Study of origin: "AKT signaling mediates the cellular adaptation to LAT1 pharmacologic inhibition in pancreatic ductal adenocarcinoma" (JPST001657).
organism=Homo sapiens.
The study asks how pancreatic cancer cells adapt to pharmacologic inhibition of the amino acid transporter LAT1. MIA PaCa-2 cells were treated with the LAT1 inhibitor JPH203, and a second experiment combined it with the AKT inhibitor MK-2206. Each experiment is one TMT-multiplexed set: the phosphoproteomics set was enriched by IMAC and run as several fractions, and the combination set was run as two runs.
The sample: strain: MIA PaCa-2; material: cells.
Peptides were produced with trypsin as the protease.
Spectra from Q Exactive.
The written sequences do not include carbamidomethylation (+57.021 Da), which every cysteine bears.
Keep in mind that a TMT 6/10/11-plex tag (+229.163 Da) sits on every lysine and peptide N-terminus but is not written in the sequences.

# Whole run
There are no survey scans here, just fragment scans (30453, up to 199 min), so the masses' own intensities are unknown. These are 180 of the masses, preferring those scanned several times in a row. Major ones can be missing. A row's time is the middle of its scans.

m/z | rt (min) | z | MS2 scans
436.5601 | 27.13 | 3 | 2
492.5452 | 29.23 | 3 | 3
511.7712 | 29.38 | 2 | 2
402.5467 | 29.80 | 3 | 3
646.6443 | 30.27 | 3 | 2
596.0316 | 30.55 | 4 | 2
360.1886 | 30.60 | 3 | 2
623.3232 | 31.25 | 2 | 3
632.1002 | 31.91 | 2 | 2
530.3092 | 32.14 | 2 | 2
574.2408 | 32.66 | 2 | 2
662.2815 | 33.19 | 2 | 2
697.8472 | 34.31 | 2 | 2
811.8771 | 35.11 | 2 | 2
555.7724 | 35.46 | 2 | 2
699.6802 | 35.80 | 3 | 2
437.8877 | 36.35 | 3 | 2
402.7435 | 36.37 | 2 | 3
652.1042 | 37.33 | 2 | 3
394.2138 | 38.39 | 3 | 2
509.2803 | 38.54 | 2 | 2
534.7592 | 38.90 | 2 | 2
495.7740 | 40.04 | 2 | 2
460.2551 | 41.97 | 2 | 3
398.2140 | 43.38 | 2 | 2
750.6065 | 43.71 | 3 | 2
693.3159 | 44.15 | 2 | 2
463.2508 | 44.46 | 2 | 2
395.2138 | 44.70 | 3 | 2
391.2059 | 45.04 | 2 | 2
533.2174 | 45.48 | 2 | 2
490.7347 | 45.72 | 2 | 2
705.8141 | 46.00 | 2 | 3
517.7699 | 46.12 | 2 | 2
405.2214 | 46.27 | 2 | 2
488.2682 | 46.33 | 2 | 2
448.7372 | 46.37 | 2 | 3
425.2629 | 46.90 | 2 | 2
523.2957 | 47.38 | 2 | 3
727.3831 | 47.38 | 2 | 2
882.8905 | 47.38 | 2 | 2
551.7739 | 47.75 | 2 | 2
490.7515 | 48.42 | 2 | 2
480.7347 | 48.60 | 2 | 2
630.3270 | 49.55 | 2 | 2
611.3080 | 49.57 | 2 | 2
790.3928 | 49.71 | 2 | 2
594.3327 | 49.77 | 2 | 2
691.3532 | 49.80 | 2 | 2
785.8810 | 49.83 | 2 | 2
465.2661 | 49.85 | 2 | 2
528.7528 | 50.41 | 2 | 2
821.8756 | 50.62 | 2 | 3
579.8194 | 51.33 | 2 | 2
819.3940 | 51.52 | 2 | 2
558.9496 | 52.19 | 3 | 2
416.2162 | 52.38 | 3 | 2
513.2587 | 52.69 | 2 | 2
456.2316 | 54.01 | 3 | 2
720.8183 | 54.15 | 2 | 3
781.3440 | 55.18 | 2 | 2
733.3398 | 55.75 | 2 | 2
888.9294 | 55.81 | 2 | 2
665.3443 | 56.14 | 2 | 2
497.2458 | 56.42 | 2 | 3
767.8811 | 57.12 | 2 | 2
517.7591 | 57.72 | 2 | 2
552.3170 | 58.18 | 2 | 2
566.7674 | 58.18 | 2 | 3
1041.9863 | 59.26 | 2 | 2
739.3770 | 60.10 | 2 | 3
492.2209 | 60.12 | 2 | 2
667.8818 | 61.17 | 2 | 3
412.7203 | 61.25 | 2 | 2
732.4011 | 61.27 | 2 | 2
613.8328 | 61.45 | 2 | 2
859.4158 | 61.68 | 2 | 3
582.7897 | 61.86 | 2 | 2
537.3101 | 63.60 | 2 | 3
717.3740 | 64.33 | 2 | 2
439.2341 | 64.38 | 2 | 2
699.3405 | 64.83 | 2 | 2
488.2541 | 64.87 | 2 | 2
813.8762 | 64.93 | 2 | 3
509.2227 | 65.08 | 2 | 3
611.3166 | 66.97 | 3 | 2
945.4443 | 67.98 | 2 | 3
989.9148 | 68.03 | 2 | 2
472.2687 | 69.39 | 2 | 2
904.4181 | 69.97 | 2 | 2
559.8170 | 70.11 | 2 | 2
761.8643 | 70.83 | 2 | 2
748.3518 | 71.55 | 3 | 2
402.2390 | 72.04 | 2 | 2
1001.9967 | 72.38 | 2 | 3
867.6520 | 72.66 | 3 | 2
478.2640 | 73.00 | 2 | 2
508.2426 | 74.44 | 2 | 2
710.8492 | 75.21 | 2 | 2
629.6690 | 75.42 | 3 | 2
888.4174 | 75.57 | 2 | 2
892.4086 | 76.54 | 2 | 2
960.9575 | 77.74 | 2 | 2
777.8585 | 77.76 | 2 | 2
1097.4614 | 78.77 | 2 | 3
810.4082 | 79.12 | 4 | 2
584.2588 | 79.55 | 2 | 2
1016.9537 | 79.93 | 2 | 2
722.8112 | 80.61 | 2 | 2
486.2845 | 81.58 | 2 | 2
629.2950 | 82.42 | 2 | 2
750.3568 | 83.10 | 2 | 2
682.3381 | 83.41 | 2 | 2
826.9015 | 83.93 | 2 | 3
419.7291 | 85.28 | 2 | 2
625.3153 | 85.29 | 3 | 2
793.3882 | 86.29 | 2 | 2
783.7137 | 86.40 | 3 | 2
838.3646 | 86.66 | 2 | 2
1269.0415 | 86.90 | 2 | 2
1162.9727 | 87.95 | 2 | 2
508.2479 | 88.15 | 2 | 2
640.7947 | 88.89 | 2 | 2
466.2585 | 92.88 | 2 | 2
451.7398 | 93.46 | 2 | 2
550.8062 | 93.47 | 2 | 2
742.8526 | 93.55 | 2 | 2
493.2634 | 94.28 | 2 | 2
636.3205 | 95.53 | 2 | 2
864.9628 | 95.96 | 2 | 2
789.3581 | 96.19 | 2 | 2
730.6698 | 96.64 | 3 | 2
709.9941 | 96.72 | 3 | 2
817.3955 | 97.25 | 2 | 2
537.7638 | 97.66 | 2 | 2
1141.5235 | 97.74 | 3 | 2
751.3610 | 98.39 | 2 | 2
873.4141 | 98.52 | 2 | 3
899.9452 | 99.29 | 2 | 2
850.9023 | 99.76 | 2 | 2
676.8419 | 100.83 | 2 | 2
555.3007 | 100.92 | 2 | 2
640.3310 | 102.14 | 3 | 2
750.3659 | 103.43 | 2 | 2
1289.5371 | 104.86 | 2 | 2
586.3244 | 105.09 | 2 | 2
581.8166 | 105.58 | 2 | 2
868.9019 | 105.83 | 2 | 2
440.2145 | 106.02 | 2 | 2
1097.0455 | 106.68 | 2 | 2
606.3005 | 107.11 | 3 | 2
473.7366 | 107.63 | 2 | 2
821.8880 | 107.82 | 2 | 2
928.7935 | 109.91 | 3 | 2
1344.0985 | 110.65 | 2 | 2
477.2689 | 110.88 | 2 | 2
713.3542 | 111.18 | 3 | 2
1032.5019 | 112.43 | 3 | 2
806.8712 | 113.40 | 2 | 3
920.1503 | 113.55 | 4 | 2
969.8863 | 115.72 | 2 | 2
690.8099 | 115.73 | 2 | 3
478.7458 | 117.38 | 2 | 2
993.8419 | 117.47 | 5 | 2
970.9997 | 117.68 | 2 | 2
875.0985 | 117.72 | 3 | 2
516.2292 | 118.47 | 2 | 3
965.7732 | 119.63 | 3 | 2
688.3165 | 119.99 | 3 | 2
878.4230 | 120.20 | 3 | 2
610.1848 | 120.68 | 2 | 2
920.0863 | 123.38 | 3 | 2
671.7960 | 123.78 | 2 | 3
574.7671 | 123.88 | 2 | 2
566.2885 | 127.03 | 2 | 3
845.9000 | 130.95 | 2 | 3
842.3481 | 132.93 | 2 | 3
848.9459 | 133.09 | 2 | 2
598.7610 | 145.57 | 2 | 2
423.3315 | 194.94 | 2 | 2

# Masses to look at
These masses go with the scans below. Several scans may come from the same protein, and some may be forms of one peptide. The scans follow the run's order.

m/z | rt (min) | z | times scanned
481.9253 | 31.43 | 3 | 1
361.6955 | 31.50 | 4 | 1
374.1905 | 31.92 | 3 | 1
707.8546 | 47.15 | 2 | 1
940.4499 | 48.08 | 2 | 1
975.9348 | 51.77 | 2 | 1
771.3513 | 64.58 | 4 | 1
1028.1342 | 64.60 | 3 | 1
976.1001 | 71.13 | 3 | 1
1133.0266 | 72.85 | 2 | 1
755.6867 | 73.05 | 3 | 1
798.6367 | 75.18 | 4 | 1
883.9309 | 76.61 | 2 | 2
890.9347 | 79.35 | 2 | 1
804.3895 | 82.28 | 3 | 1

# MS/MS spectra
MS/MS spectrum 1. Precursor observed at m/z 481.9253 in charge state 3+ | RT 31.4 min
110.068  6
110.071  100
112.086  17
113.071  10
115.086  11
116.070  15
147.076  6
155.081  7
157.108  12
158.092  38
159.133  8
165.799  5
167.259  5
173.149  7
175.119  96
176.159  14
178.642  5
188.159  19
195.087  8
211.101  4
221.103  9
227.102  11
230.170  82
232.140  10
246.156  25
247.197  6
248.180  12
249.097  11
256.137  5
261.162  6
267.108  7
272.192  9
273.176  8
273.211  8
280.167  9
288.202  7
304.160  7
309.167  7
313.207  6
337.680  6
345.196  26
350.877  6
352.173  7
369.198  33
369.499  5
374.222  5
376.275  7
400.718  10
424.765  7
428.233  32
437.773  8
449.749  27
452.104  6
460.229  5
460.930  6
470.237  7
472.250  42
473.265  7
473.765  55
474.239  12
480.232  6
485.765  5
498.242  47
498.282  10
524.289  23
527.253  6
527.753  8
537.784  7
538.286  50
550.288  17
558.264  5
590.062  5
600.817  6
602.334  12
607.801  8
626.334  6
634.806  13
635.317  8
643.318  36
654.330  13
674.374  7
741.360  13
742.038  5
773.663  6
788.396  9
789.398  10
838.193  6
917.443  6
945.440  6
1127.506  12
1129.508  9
Fragment annotation: 110.071 -> imm. H, 112.086 -> imm. R-NH3, 157.108 -> y1-H2O, 158.092 -> y1-NH3, 175.119 -> y1, 230.170 -> tag ion, 232.140 -> y2, 345.196 -> b1, 352.173 -> y3-NH3, 369.198 -> y3, 473.765 -> b4(2+), 474.239 -> b2, 480.232 -> y4-H2O, 485.765 -> y6(2+), 498.242 -> y4, 538.286 -> b5(2+), 550.288 -> y7(2+), 602.334 -> internal EKD
Peptide matches:
- DEKDEHGR 99%
Protein: Heterogeneous nuclear ribonucleoprotein U-like protein 2 (HNRNPUL2, Q1KMD3)

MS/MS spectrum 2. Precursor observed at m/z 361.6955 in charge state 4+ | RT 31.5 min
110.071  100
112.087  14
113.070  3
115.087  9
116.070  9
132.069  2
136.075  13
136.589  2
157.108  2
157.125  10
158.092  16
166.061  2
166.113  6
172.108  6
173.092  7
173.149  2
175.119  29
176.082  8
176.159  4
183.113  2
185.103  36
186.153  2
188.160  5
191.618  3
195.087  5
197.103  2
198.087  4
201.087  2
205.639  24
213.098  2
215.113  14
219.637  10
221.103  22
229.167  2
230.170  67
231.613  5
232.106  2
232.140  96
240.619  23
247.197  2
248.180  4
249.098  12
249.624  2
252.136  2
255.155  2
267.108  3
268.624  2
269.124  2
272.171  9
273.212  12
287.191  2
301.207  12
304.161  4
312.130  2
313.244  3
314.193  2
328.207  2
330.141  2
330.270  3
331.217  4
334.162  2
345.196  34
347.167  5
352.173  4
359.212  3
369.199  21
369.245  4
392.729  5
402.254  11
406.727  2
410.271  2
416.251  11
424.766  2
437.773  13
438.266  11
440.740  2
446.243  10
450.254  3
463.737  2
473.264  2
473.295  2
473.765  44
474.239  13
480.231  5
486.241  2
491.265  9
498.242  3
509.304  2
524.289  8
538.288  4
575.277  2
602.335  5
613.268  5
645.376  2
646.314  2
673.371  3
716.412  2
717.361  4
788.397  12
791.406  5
The same neutral mass as scan 1, in a different charge state and at about the same time. Shared peaks include scan 1's b1, b2, b4(2+), b5(2+), y1, y2, y3 and y4.
Fragment annotation: 110.071 -> imm. H, 112.087 -> imm. R-NH3, 157.108 -> y1-H2O, 158.092 -> y1-NH3, 175.119 -> y1, 185.103 -> y3(2+), 195.087 -> internal HG, 215.113 -> y2-NH3, 230.170 -> tag ion, 232.140 -> y2, 240.619 -> y4-H2O(2+), 249.098 -> internal EH-H2O, 249.624 -> y4(2+), 267.108 -> internal EH, 345.196 -> b1, 352.173 -> y3-NH3, 369.199 -> y3, 416.251 -> b3(2+), 446.243 -> a2, 473.295 -> internal KD, 473.765 -> b4(2+), 474.239 -> b2, 480.231 -> y4-H2O, 498.242 -> y4, 538.288 -> b5(2+), 602.335 -> internal EKD, 613.268 -> y5
Peptide matches:
- DEKDEHGR 99%
Protein: Heterogeneous nuclear ribonucleoprotein U-like protein 2 (HNRNPUL2, Q1KMD3)

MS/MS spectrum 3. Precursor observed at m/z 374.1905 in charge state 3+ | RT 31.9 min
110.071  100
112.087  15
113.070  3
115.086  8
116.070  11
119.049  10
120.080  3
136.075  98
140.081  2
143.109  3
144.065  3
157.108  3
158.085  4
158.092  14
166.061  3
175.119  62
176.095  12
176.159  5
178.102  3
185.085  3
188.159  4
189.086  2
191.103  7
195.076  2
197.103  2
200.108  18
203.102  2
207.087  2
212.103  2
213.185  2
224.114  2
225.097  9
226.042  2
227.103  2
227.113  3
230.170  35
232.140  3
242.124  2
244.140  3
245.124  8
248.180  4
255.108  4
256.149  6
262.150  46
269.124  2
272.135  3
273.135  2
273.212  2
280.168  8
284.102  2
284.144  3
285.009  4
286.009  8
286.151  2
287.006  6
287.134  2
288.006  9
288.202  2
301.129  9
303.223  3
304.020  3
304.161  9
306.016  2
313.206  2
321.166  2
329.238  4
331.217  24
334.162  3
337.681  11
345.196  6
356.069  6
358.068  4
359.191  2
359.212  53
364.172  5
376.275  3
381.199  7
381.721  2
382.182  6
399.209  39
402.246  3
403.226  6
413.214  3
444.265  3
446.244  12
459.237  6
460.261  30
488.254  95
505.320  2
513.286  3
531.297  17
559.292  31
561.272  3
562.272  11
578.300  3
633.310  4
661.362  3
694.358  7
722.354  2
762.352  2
Fragment annotation: 110.071 -> imm. H, 112.087 -> imm. R-NH3, 136.075 -> imm. Y, 157.108 -> y1-H2O, 158.092 -> y1-NH3, 175.119 -> y1, 191.103 -> y3-H2O(2+), 197.103 -> internal HS-CO, 200.108 -> y3(2+), 207.087 -> internal HS-H2O, 225.097 -> internal HS, 230.170 -> tag ion, 244.140 -> y2-H2O, 245.124 -> y2-NH3, 262.150 -> y2, 273.135 -> internal YH-CO, 301.129 -> internal YH, 331.217 -> a1, 359.212 -> b1, 381.199 -> y3-H2O, 382.182 -> y3-NH3, 399.209 -> y3, 460.261 -> a2, 488.254 -> b2, 531.297 -> a3, 559.292 -> b3, 562.272 -> y4, 633.310 -> y5, 694.358 -> a4, 722.354 -> b4, 762.352 -> y6
Peptide matches:
- EEAYHSR 99%
Protein: Heterogeneous nuclear ribonucleoprotein U-like protein 2 (HNRNPUL2, Q1KMD3)

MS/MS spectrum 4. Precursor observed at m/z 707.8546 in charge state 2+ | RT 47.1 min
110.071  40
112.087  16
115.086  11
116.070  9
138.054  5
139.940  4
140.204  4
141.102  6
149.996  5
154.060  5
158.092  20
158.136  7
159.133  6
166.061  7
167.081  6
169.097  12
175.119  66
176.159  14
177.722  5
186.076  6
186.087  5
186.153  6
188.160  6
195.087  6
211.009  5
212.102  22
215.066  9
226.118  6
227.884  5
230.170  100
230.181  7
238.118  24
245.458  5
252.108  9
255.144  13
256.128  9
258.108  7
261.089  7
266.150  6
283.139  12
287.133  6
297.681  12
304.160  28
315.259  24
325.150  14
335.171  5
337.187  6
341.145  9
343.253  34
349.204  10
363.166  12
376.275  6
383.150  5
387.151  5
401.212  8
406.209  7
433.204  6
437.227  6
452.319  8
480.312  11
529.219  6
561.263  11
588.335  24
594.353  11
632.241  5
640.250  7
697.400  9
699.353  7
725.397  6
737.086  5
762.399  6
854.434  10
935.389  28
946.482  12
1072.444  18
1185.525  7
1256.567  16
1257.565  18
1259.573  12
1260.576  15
Fragment annotation: 110.071 -> imm. H, 112.087 -> imm. R-NH3, 158.092 -> y1-NH3, 175.119 -> y1, 230.170 -> tag ion, 252.108 -> internal HGG, 287.133 -> y2-NH3, 304.160 -> y2, 315.259 -> a1, 343.253 -> b1, 383.150 -> internal HGGM, 387.151 -> internal EQE, 433.204 -> y3, 452.319 -> a2, 480.312 -> b2, 561.263 -> y4, 594.353 -> b4, 697.400 -> a5, 725.397 -> b5, 854.434 -> b6, 935.389 -> y8, 1072.444 -> y9
Peptide matches:
- LHGGMEQEER 99%
Protein: ATP-dependent DNA helicase DDX31 (DDX31, Q9H8H2)

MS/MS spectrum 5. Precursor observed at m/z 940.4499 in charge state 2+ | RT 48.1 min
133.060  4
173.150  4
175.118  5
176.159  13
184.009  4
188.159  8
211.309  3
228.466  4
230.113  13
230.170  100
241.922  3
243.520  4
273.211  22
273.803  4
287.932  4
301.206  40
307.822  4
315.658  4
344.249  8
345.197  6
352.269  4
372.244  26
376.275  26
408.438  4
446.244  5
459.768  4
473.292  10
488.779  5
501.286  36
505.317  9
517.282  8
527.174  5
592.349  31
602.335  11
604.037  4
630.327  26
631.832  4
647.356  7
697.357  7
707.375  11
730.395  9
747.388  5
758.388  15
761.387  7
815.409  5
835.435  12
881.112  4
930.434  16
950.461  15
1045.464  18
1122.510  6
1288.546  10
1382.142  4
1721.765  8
Fragment annotation: 230.170 -> tag ion, 273.211 -> a1, 301.206 -> b1, 344.249 -> a2, 372.244 -> b2, 376.275 -> y1, 473.292 -> a3, 501.286 -> b3, 505.317 -> y2, 592.349 -> y3, 602.335 -> a4, 630.327 -> b4, 707.375 -> y4, 730.395 -> a5, 758.388 -> b5, 815.409 -> b6, 835.435 -> y5, 930.434 -> b7, 950.461 -> y6, 1045.464 -> b8, 1122.510 -> y8, 1288.546 -> b10
Peptide matches:
- AAEEQGDDQDSEK 99%
Protein: Heterogeneous nuclear ribonucleoprotein U-like protein 2 (HNRNPUL2, Q1KMD3)

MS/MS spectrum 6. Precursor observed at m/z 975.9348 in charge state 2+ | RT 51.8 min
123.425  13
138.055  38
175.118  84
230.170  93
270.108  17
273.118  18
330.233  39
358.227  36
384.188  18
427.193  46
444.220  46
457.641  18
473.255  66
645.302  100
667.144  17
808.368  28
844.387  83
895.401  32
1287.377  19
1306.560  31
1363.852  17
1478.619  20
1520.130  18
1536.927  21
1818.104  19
Fragment annotation: 175.118 -> y1, 230.170 -> tag ion, 270.108 -> internal PGD, 273.118 -> y2-NH3, 330.233 -> a1, 358.227 -> b1, 384.188 -> internal SAQP, 427.193 -> y4-NH3, 444.220 -> y4, 473.255 -> b2, 645.302 -> b4, 808.368 -> b5, 844.387 -> y8, 895.401 -> b6, 1306.560 -> y12, 1478.619 -> y14
Peptide matches:
- QDGDYSPDNSAQPGDR 99%
Protein: 2-oxoadipate dehydrogenase complex component E1 (DHTKD1, Q96HY7)

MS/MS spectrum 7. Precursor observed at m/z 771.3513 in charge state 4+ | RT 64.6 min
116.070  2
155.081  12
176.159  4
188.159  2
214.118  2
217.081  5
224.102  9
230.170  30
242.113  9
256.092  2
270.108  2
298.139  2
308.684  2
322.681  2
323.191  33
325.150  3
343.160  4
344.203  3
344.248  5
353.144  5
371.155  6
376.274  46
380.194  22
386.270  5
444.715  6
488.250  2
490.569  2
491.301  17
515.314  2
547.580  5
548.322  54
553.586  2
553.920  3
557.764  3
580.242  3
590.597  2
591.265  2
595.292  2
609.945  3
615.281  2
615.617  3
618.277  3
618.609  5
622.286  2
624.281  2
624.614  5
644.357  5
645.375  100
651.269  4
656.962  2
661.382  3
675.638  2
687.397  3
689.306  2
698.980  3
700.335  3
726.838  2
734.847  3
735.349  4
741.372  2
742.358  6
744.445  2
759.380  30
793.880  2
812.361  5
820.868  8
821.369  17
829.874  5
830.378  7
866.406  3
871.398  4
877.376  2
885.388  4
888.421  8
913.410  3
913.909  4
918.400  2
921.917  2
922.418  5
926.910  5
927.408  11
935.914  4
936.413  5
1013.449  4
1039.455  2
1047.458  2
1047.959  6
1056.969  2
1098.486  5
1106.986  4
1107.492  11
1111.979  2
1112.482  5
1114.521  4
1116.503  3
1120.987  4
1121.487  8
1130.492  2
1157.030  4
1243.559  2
Fragment annotation: 155.081 -> internal PG, 217.081 -> internal SE, 224.102 -> internal PGS-H2O, 230.170 -> tag ion, 242.113 -> internal PGS, 270.108 -> internal PGD, 322.681 -> b3(2+), 323.191 -> y4(2+), 343.160 -> internal TPGS, 371.155 -> internal PGSE, 376.274 -> y1, 380.194 -> b4(2+), 386.270 -> b1, 444.715 -> b5(2+), 491.301 -> y2, 515.314 -> b2, 548.322 -> y3, 557.764 -> b7(2+), 580.242 -> b12(3+), 622.286 -> b8(2+), 644.357 -> b3, 645.375 -> y4, 656.962 -> y16(3+), 700.335 -> b9(2+), 734.847 -> b10-H3PO4(2+), 735.349 -> b10-H3PO4(2+) iso1, 741.372 -> b4-H2O, 742.358 -> b4-NH3, 744.445 -> y5, 759.380 -> b4, 820.868 -> b12-H3PO4(2+), 871.398 -> b5-NH3, 885.388 -> b13-H3PO4(2+), 888.421 -> b5, 935.914 -> b14-H3PO4(2+), 936.413 -> b14-H3PO4(2+) iso1, 1114.521 -> b7, 1120.987 -> b18-H3PO4(2+), 1121.487 -> b18-H3PO4(2+) iso1, 1243.559 -> b8
Peptide matches:
- REEDEPEERS[+79.9663]GDETPGSEVPGDK 85%
- REEDEPEERSGDET[+79.9663]PGSEVPGDK 10%
Too few site-determining ions to place the modification firmly.
Protein: Heterogeneous nuclear ribonucleoprotein U-like protein 2 (HNRNPUL2, Q1KMD3)

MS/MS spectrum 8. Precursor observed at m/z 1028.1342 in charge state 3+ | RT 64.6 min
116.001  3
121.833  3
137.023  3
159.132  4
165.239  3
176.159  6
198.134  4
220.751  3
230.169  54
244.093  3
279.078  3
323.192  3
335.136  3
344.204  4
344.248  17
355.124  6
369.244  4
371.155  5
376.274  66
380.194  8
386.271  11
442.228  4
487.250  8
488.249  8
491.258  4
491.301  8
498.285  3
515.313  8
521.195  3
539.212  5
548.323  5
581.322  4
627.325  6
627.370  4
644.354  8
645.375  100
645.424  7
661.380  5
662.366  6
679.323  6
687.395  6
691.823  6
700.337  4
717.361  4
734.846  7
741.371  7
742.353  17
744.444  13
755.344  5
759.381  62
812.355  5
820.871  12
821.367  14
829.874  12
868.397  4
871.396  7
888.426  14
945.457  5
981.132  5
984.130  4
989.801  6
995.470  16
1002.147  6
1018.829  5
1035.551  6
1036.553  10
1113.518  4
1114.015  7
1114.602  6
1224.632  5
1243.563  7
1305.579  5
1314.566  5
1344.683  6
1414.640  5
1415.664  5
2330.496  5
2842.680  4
Same neutral mass as scan 7, in a different charge state and at about the same time. Shared peaks include scan 7's b8, b9(2+), y1, y2, y3, y4, y4(2+) and y5.
Fragment annotation: 230.169 -> tag ion, 323.192 -> y4(2+), 371.155 -> internal PGSE, 376.274 -> y1, 380.194 -> b4(2+), 386.271 -> b1, 491.301 -> y2, 498.285 -> b2-NH3, 515.313 -> b2, 548.323 -> y3, 627.325 -> b3-NH3, 627.370 -> y4-H2O, 644.354 -> b3, 645.375 -> y4, 691.823 -> b9-NH3(2+), 700.337 -> b9(2+), 734.846 -> b10-H3PO4(2+), 741.371 -> b4-H2O, 742.353 -> b4-NH3, 744.444 -> y5, 759.381 -> b4, 820.871 -> b12-H3PO4(2+), 821.367 -> b12-H3PO4(2+) iso1, 871.396 -> b5-NH3, 888.426 -> b5, 995.470 -> precursor-H3PO4(3+), 1113.518 -> y19-H3PO4(2+), 1114.015 -> y19-H3PO4(2+) iso1, 1114.602 -> y9, 1243.563 -> b8, 1344.683 -> y11
Peptide matches:
- REEDEPEERS[+79.9663]GDETPGSEVPGDK 95%
Protein: Heterogeneous nuclear ribonucleoprotein U-like protein 2 (HNRNPUL2, Q1KMD3)

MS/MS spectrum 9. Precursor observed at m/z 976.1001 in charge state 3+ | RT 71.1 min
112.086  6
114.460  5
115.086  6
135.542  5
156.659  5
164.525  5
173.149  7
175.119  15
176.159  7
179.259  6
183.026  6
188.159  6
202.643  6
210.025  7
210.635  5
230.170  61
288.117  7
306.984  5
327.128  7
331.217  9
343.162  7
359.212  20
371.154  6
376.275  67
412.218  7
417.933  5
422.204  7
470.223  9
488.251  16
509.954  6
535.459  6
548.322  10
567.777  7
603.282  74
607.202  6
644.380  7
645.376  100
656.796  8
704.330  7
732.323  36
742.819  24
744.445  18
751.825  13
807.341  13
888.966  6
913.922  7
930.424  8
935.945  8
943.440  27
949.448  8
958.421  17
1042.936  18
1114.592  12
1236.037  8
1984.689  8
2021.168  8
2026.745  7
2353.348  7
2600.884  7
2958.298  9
Relative to scan 7, this peptide measures about 156.10 Da lighter. The peaks in common include that scan's y1, y3, y4 and y5. Moved by the same mass: scan 7's b2 to 359.212 (b1 here), b3 to 488.251 (b2 here), b4 to 603.282 (b3 here), b5 to 732.323 (b4 here), b7 to 958.421 (b6 here).
Fragment annotation: 112.086 -> imm. R-NH3, 230.170 -> tag ion, 331.217 -> a1, 343.162 -> internal TPGS, 359.212 -> b1, 371.154 -> internal PGSE, 376.275 -> y1, 470.223 -> internal PGSEV, 488.251 -> b2, 548.322 -> y3, 603.282 -> b3, 645.376 -> y4, 656.796 -> b9-H3PO4(2+), 704.330 -> a4, 732.323 -> b4, 742.819 -> b11-H3PO4(2+), 744.445 -> y5, 807.341 -> b12-H3PO4(2+), 930.424 -> a6, 935.945 -> y16-H3PO4(2+), 943.440 -> precursor-H3PO4(3+), 958.421 -> b6, 1042.936 -> b17-H3PO4(2+), 1114.592 -> y9
Peptide matches:
- EEDEPEERS[+79.9663]GDETPGSEVPGDK 95%
Protein: Heterogeneous nuclear ribonucleoprotein U-like protein 2 (HNRNPUL2, Q1KMD3)

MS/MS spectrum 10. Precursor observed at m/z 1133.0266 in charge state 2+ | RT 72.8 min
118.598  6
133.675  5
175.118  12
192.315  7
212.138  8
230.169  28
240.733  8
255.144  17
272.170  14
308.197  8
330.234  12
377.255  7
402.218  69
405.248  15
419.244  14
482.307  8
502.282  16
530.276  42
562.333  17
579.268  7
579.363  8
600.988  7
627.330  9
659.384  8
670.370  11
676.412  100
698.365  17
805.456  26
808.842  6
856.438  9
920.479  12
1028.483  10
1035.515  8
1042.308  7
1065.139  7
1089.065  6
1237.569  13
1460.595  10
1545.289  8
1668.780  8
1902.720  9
Fragment annotation: 175.118 -> y1, 230.169 -> tag ion, 255.144 -> y2-NH3, 272.170 -> y2, 308.197 -> internal PPL, 402.218 -> b2, 405.248 -> internal PPPL, 482.307 -> y4, 502.282 -> a3, 530.276 -> b3, 562.333 -> y5-NH3, 579.363 -> y5, 627.330 -> b4, 659.384 -> y6-NH3, 670.370 -> a5, 676.412 -> y6, 698.365 -> b5, 805.456 -> y7, 856.438 -> b7, 920.479 -> y8, 1028.483 -> b9, 1035.515 -> y9, 1237.569 -> y11, 1460.595 -> b13
Peptide matches:
- GDQPAASGDSDDDEPPPLPR 99%
Protein: Membrane-associated progesterone receptor component 1 (PGRMC1, O00264)

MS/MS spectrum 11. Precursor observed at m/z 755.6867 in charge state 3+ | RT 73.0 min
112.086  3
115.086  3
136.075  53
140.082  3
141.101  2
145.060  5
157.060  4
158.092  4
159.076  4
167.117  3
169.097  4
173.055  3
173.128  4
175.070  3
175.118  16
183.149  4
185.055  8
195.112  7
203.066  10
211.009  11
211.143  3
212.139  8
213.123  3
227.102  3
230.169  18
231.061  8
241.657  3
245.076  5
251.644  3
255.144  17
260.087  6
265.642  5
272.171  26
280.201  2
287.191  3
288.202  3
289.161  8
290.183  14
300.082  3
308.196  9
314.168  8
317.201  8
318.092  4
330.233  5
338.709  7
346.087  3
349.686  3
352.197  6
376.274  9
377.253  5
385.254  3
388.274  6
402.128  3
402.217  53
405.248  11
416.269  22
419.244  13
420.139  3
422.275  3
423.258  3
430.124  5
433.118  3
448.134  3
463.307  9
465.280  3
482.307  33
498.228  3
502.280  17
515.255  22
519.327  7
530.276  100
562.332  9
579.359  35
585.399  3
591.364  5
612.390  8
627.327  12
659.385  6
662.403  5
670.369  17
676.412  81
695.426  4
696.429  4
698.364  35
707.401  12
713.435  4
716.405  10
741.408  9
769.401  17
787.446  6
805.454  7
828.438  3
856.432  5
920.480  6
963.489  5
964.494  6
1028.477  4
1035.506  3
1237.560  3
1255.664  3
Same neutral mass as scan 10, in a different charge state and at about the same time. Shared peaks include scan 10's y2, y4, y5, y6, y7, y8, y9 and y11.
Fragment annotation: 112.086 -> imm. R-NH3, 141.101 -> internal PA-CO, 145.060 -> internal SG, 158.092 -> y1-NH3, 159.076 -> internal AS, 167.117 -> internal PP-CO, 169.097 -> internal PA, 173.055 -> internal GD, 175.070 -> internal DS-CO, 175.118 -> y1, 183.149 -> internal PL-CO, 185.055 -> internal DS-H2O, 195.112 -> internal PP, 203.066 -> internal DS, 211.143 -> internal PL, 227.102 -> internal EP, 230.169 -> tag ion, 231.061 -> internal DD, 241.657 -> y4(2+), 245.076 -> internal DE, 255.144 -> y2-NH3, 260.087 -> internal SGD, 272.171 -> y2, 287.191 -> b1, 290.183 -> y5(2+), 300.082 -> internal DSD-H2O, 308.196 -> internal PPL, 318.092 -> internal DSD, 338.709 -> y6(2+), 346.087 -> internal DDD, 385.254 -> y3, 402.217 -> b2, 405.248 -> internal PPPL, 433.118 -> internal DSDD, 465.280 -> y4-NH3, 482.307 -> y4, 502.280 -> a3, 530.276 -> b3, 562.332 -> y5-NH3, 579.359 -> y5, 627.327 -> b4, 659.385 -> y6-NH3, 670.369 -> a5, 676.412 -> y6, 698.364 -> b5, 741.408 -> a6, 769.401 -> b6, 787.446 -> y7-H2O, 805.454 -> y7, 828.438 -> a7, 856.432 -> b7, 920.480 -> y8, 1028.477 -> b9, 1035.506 -> y9, 1237.560 -> y11
Peptide matches:
- GDQPAASGDSDDDEPPPLPR 99%
Protein: Membrane-associated progesterone receptor component 1 (PGRMC1, O00264)

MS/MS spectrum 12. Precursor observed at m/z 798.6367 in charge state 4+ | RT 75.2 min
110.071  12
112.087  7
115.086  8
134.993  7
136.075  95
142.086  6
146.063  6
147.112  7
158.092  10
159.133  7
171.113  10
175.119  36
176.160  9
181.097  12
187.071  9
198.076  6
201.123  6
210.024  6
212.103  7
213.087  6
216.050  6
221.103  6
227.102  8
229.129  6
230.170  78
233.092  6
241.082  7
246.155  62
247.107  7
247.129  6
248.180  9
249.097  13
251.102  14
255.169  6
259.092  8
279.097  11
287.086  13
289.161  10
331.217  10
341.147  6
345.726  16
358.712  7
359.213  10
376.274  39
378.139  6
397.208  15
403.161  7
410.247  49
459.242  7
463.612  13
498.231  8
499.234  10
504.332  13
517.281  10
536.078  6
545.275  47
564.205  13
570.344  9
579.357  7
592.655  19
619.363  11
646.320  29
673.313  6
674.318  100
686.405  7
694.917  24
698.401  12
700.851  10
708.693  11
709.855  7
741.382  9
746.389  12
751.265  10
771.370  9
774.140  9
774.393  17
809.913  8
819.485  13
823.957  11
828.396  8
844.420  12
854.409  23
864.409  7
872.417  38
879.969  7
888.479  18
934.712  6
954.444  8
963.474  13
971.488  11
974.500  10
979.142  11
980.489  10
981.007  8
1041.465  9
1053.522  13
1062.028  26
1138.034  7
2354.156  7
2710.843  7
Fragment annotation: 112.087 -> imm. R-NH3, 136.075 -> imm. Y, 187.071 -> internal GE, 201.123 -> internal TV, 227.102 -> internal EP, 230.170 -> tag ion, 241.082 -> internal EE-H2O, 259.092 -> internal EE, 331.217 -> a1, 345.726 -> y4(2+), 359.213 -> b1, 376.274 -> y1, 410.247 -> y5(2+), 459.242 -> y6-NH3(2+), 463.612 -> y8(3+), 517.281 -> a3, 545.275 -> b3, 570.344 -> internal PKD, 592.655 -> y11(3+), 646.320 -> a4, 674.318 -> b4, 686.405 -> y8-NH3(2+), 694.917 -> y8(2+), 771.370 -> b5, 774.140 -> precursor-H3PO4(4+), 774.393 -> precursor-H3PO4(4+) iso1, 819.485 -> y5, 823.957 -> y10(2+), 844.420 -> a6, 854.409 -> b6-H2O, 872.417 -> b6, 879.969 -> y11-NH3(2+), 888.479 -> y11(2+), 971.488 -> b7, 1062.028 -> y14-H3PO4(2+), 1138.034 -> b16-H3PO4(2+)
Peptide matches:
- EGEEPTVYS[+79.9663]DEEEPKDESARK 98%
Protein: Membrane-associated progesterone receptor component 1 (PGRMC1, O00264)

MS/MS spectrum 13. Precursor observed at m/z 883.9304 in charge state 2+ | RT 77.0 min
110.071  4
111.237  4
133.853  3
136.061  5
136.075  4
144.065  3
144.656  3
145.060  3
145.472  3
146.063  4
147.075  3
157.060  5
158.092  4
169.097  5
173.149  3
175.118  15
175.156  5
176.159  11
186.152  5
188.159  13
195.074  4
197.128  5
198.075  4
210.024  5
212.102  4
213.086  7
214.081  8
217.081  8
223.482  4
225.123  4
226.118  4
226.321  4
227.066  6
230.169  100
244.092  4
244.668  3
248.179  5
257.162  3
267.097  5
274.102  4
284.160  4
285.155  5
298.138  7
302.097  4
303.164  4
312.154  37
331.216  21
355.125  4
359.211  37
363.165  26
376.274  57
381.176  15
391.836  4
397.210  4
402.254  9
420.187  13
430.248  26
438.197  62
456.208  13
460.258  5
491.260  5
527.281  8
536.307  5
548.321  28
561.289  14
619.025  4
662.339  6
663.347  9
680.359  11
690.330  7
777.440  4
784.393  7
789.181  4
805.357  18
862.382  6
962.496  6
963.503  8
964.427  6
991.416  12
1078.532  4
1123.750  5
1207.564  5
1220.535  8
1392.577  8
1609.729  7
Fragment annotation: none made
Peptide matches: unassigned

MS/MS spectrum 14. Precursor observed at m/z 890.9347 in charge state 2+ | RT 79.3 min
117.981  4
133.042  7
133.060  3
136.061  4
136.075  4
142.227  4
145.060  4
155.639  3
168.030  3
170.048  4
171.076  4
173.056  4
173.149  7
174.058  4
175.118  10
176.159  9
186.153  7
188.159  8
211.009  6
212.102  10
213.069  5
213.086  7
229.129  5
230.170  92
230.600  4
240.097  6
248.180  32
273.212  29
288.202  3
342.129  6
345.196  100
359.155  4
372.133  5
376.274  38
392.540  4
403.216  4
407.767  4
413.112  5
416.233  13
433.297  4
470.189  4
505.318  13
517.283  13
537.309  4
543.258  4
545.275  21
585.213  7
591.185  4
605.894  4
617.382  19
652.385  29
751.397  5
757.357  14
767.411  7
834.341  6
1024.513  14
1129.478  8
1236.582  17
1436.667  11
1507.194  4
Fragment annotation: 213.086 -> internal PD, 230.170 -> tag ion, 342.129 -> internal EPD, 345.196 -> b1, 376.274 -> y1, 416.233 -> b2, 470.189 -> internal PDEQ, 505.318 -> y2, 517.283 -> a3, 545.275 -> b3, 585.213 -> internal PDEQD, 652.385 -> y3, 757.357 -> b5, 767.411 -> y4, 1024.513 -> y6, 1129.478 -> b8, 1236.582 -> y8, 1436.667 -> y10
Peptide matches:
- N[+0.9840]AEPDEQDFEK 99%
Protein: Elongin-A (ELOA, Q14241)

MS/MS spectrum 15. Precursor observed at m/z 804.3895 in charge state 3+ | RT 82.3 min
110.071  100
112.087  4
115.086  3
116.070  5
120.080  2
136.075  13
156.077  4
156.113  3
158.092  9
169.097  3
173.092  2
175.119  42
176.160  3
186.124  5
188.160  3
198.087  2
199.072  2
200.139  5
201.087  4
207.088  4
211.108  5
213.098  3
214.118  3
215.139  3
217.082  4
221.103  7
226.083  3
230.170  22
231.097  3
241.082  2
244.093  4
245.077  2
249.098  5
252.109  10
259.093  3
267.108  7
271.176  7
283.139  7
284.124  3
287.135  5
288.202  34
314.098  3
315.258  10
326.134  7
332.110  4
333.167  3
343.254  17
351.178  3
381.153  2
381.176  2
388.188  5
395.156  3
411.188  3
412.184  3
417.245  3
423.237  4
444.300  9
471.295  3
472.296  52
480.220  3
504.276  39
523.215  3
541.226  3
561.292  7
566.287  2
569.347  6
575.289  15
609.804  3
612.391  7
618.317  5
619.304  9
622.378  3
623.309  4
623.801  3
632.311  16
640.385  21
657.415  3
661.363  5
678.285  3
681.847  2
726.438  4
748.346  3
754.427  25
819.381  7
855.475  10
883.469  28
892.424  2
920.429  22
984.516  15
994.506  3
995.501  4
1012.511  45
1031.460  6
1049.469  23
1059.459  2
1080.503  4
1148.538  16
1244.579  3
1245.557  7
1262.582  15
Fragment annotation: 110.071 -> imm. H, 112.087 -> imm. R-NH3, 158.092 -> y1-NH3, 169.097 -> internal PA, 173.092 -> internal TA, 175.119 -> y1, 186.124 -> internal NV-CO, 199.072 -> internal SE-H2O, 201.087 -> internal AE, 214.118 -> internal NV, 217.082 -> internal SE, 226.083 -> internal NE-H2O, 230.170 -> tag ion, 231.097 -> internal ET, 241.082 -> internal EE-H2O, 244.093 -> internal NE, 245.077 -> internal ED, 249.098 -> internal EH-H2O, 252.109 -> internal HN, 259.093 -> internal EE, 267.108 -> internal EH, 271.176 -> y2-NH3, 283.139 -> internal PAN, 288.202 -> y2, 314.098 -> internal EDS-H2O, 315.258 -> a1, 332.110 -> internal EDS, 343.254 -> b1, 351.178 -> internal HNV, 381.153 -> internal EHN, 412.184 -> internal EPAN, 417.245 -> y3, 444.300 -> a2, 472.296 -> b2, 480.220 -> internal EHNV, 504.276 -> y4, 541.226 -> internal PANEE, 566.287 -> b8-H2O(2+), 569.347 -> b3, 575.289 -> b8(2+), 612.391 -> a4, 619.304 -> y5, 622.378 -> b4-H2O, 623.309 -> b9-H2O(2+), 623.801 -> b9-NH3(2+), 632.311 -> b9(2+), 640.385 -> b4, 678.285 -> internal PANEEH, 681.847 -> b10(2+), 726.438 -> a5, 748.346 -> y6, 754.427 -> b5, 819.381 -> y7, 855.475 -> a6, 883.469 -> b6, 920.429 -> y8, 984.516 -> a7, 994.506 -> b7-H2O, 1012.511 -> b7, 1031.460 -> y9-H2O, 1049.469 -> y9, 1148.538 -> y10, 1244.579 -> y11-H2O, 1245.557 -> y11-NH3, 1262.582 -> y11
Peptide matches:
- LEPANEEHNVETAEDSEIR 99%
Protein: Transcription termination factor 1 (TTF1, Q15361)

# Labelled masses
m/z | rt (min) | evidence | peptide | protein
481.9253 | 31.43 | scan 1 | DEKDEHGR | HNRNPUL2
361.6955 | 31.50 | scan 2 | DEKDEHGR | HNRNPUL2
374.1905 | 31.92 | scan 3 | EEAYHSR | HNRNPUL2
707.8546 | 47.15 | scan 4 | LHGGMEQEER | DDX31
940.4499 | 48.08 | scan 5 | AAEEQGDDQDSEK | HNRNPUL2
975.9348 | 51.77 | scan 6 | QDGDYSPDNSAQPGDR | DHTKD1
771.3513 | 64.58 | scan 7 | REEDEPEERS[+79.9663]GDETPGSEVPGDK (site uncertain) | HNRNPUL2
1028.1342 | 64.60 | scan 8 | REEDEPEERS[+79.9663]GDETPGSEVPGDK | HNRNPUL2
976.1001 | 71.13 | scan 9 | EEDEPEERS[+79.9663]GDETPGSEVPGDK | HNRNPUL2
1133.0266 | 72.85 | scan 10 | GDQPAASGDSDDDEPPPLPR | PGRMC1
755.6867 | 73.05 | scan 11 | GDQPAASGDSDDDEPPPLPR | PGRMC1
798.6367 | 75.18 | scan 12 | EGEEPTVYS[+79.9663]DEEEPKDESARK | PGRMC1
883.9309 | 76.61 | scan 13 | not assigned | -
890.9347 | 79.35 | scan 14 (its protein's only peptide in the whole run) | N[+0.9840]AEPDEQDFEK | ELOA (rests on one peptide)
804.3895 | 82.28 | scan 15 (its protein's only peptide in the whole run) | LEPANEEHNVETAEDSEIR | TTF1 (rests on one peptide)

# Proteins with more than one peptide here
- Scans 1, 2, 3, 5, 7, 8 and 9: 5 peptides of Heterogeneous nuclear ribonucleoprotein U-like protein 2 (HNRNPUL2, Q1KMD3). These scans cover residues 152-187, 205-212 and 219-225 of its 747 residues.
- Scans 10, 11 and 12: 2 peptides of Membrane-associated progesterone receptor component 1 (PGRMC1, O00264). These scans cover residues 48-67 and 173-193 of its 195 residues.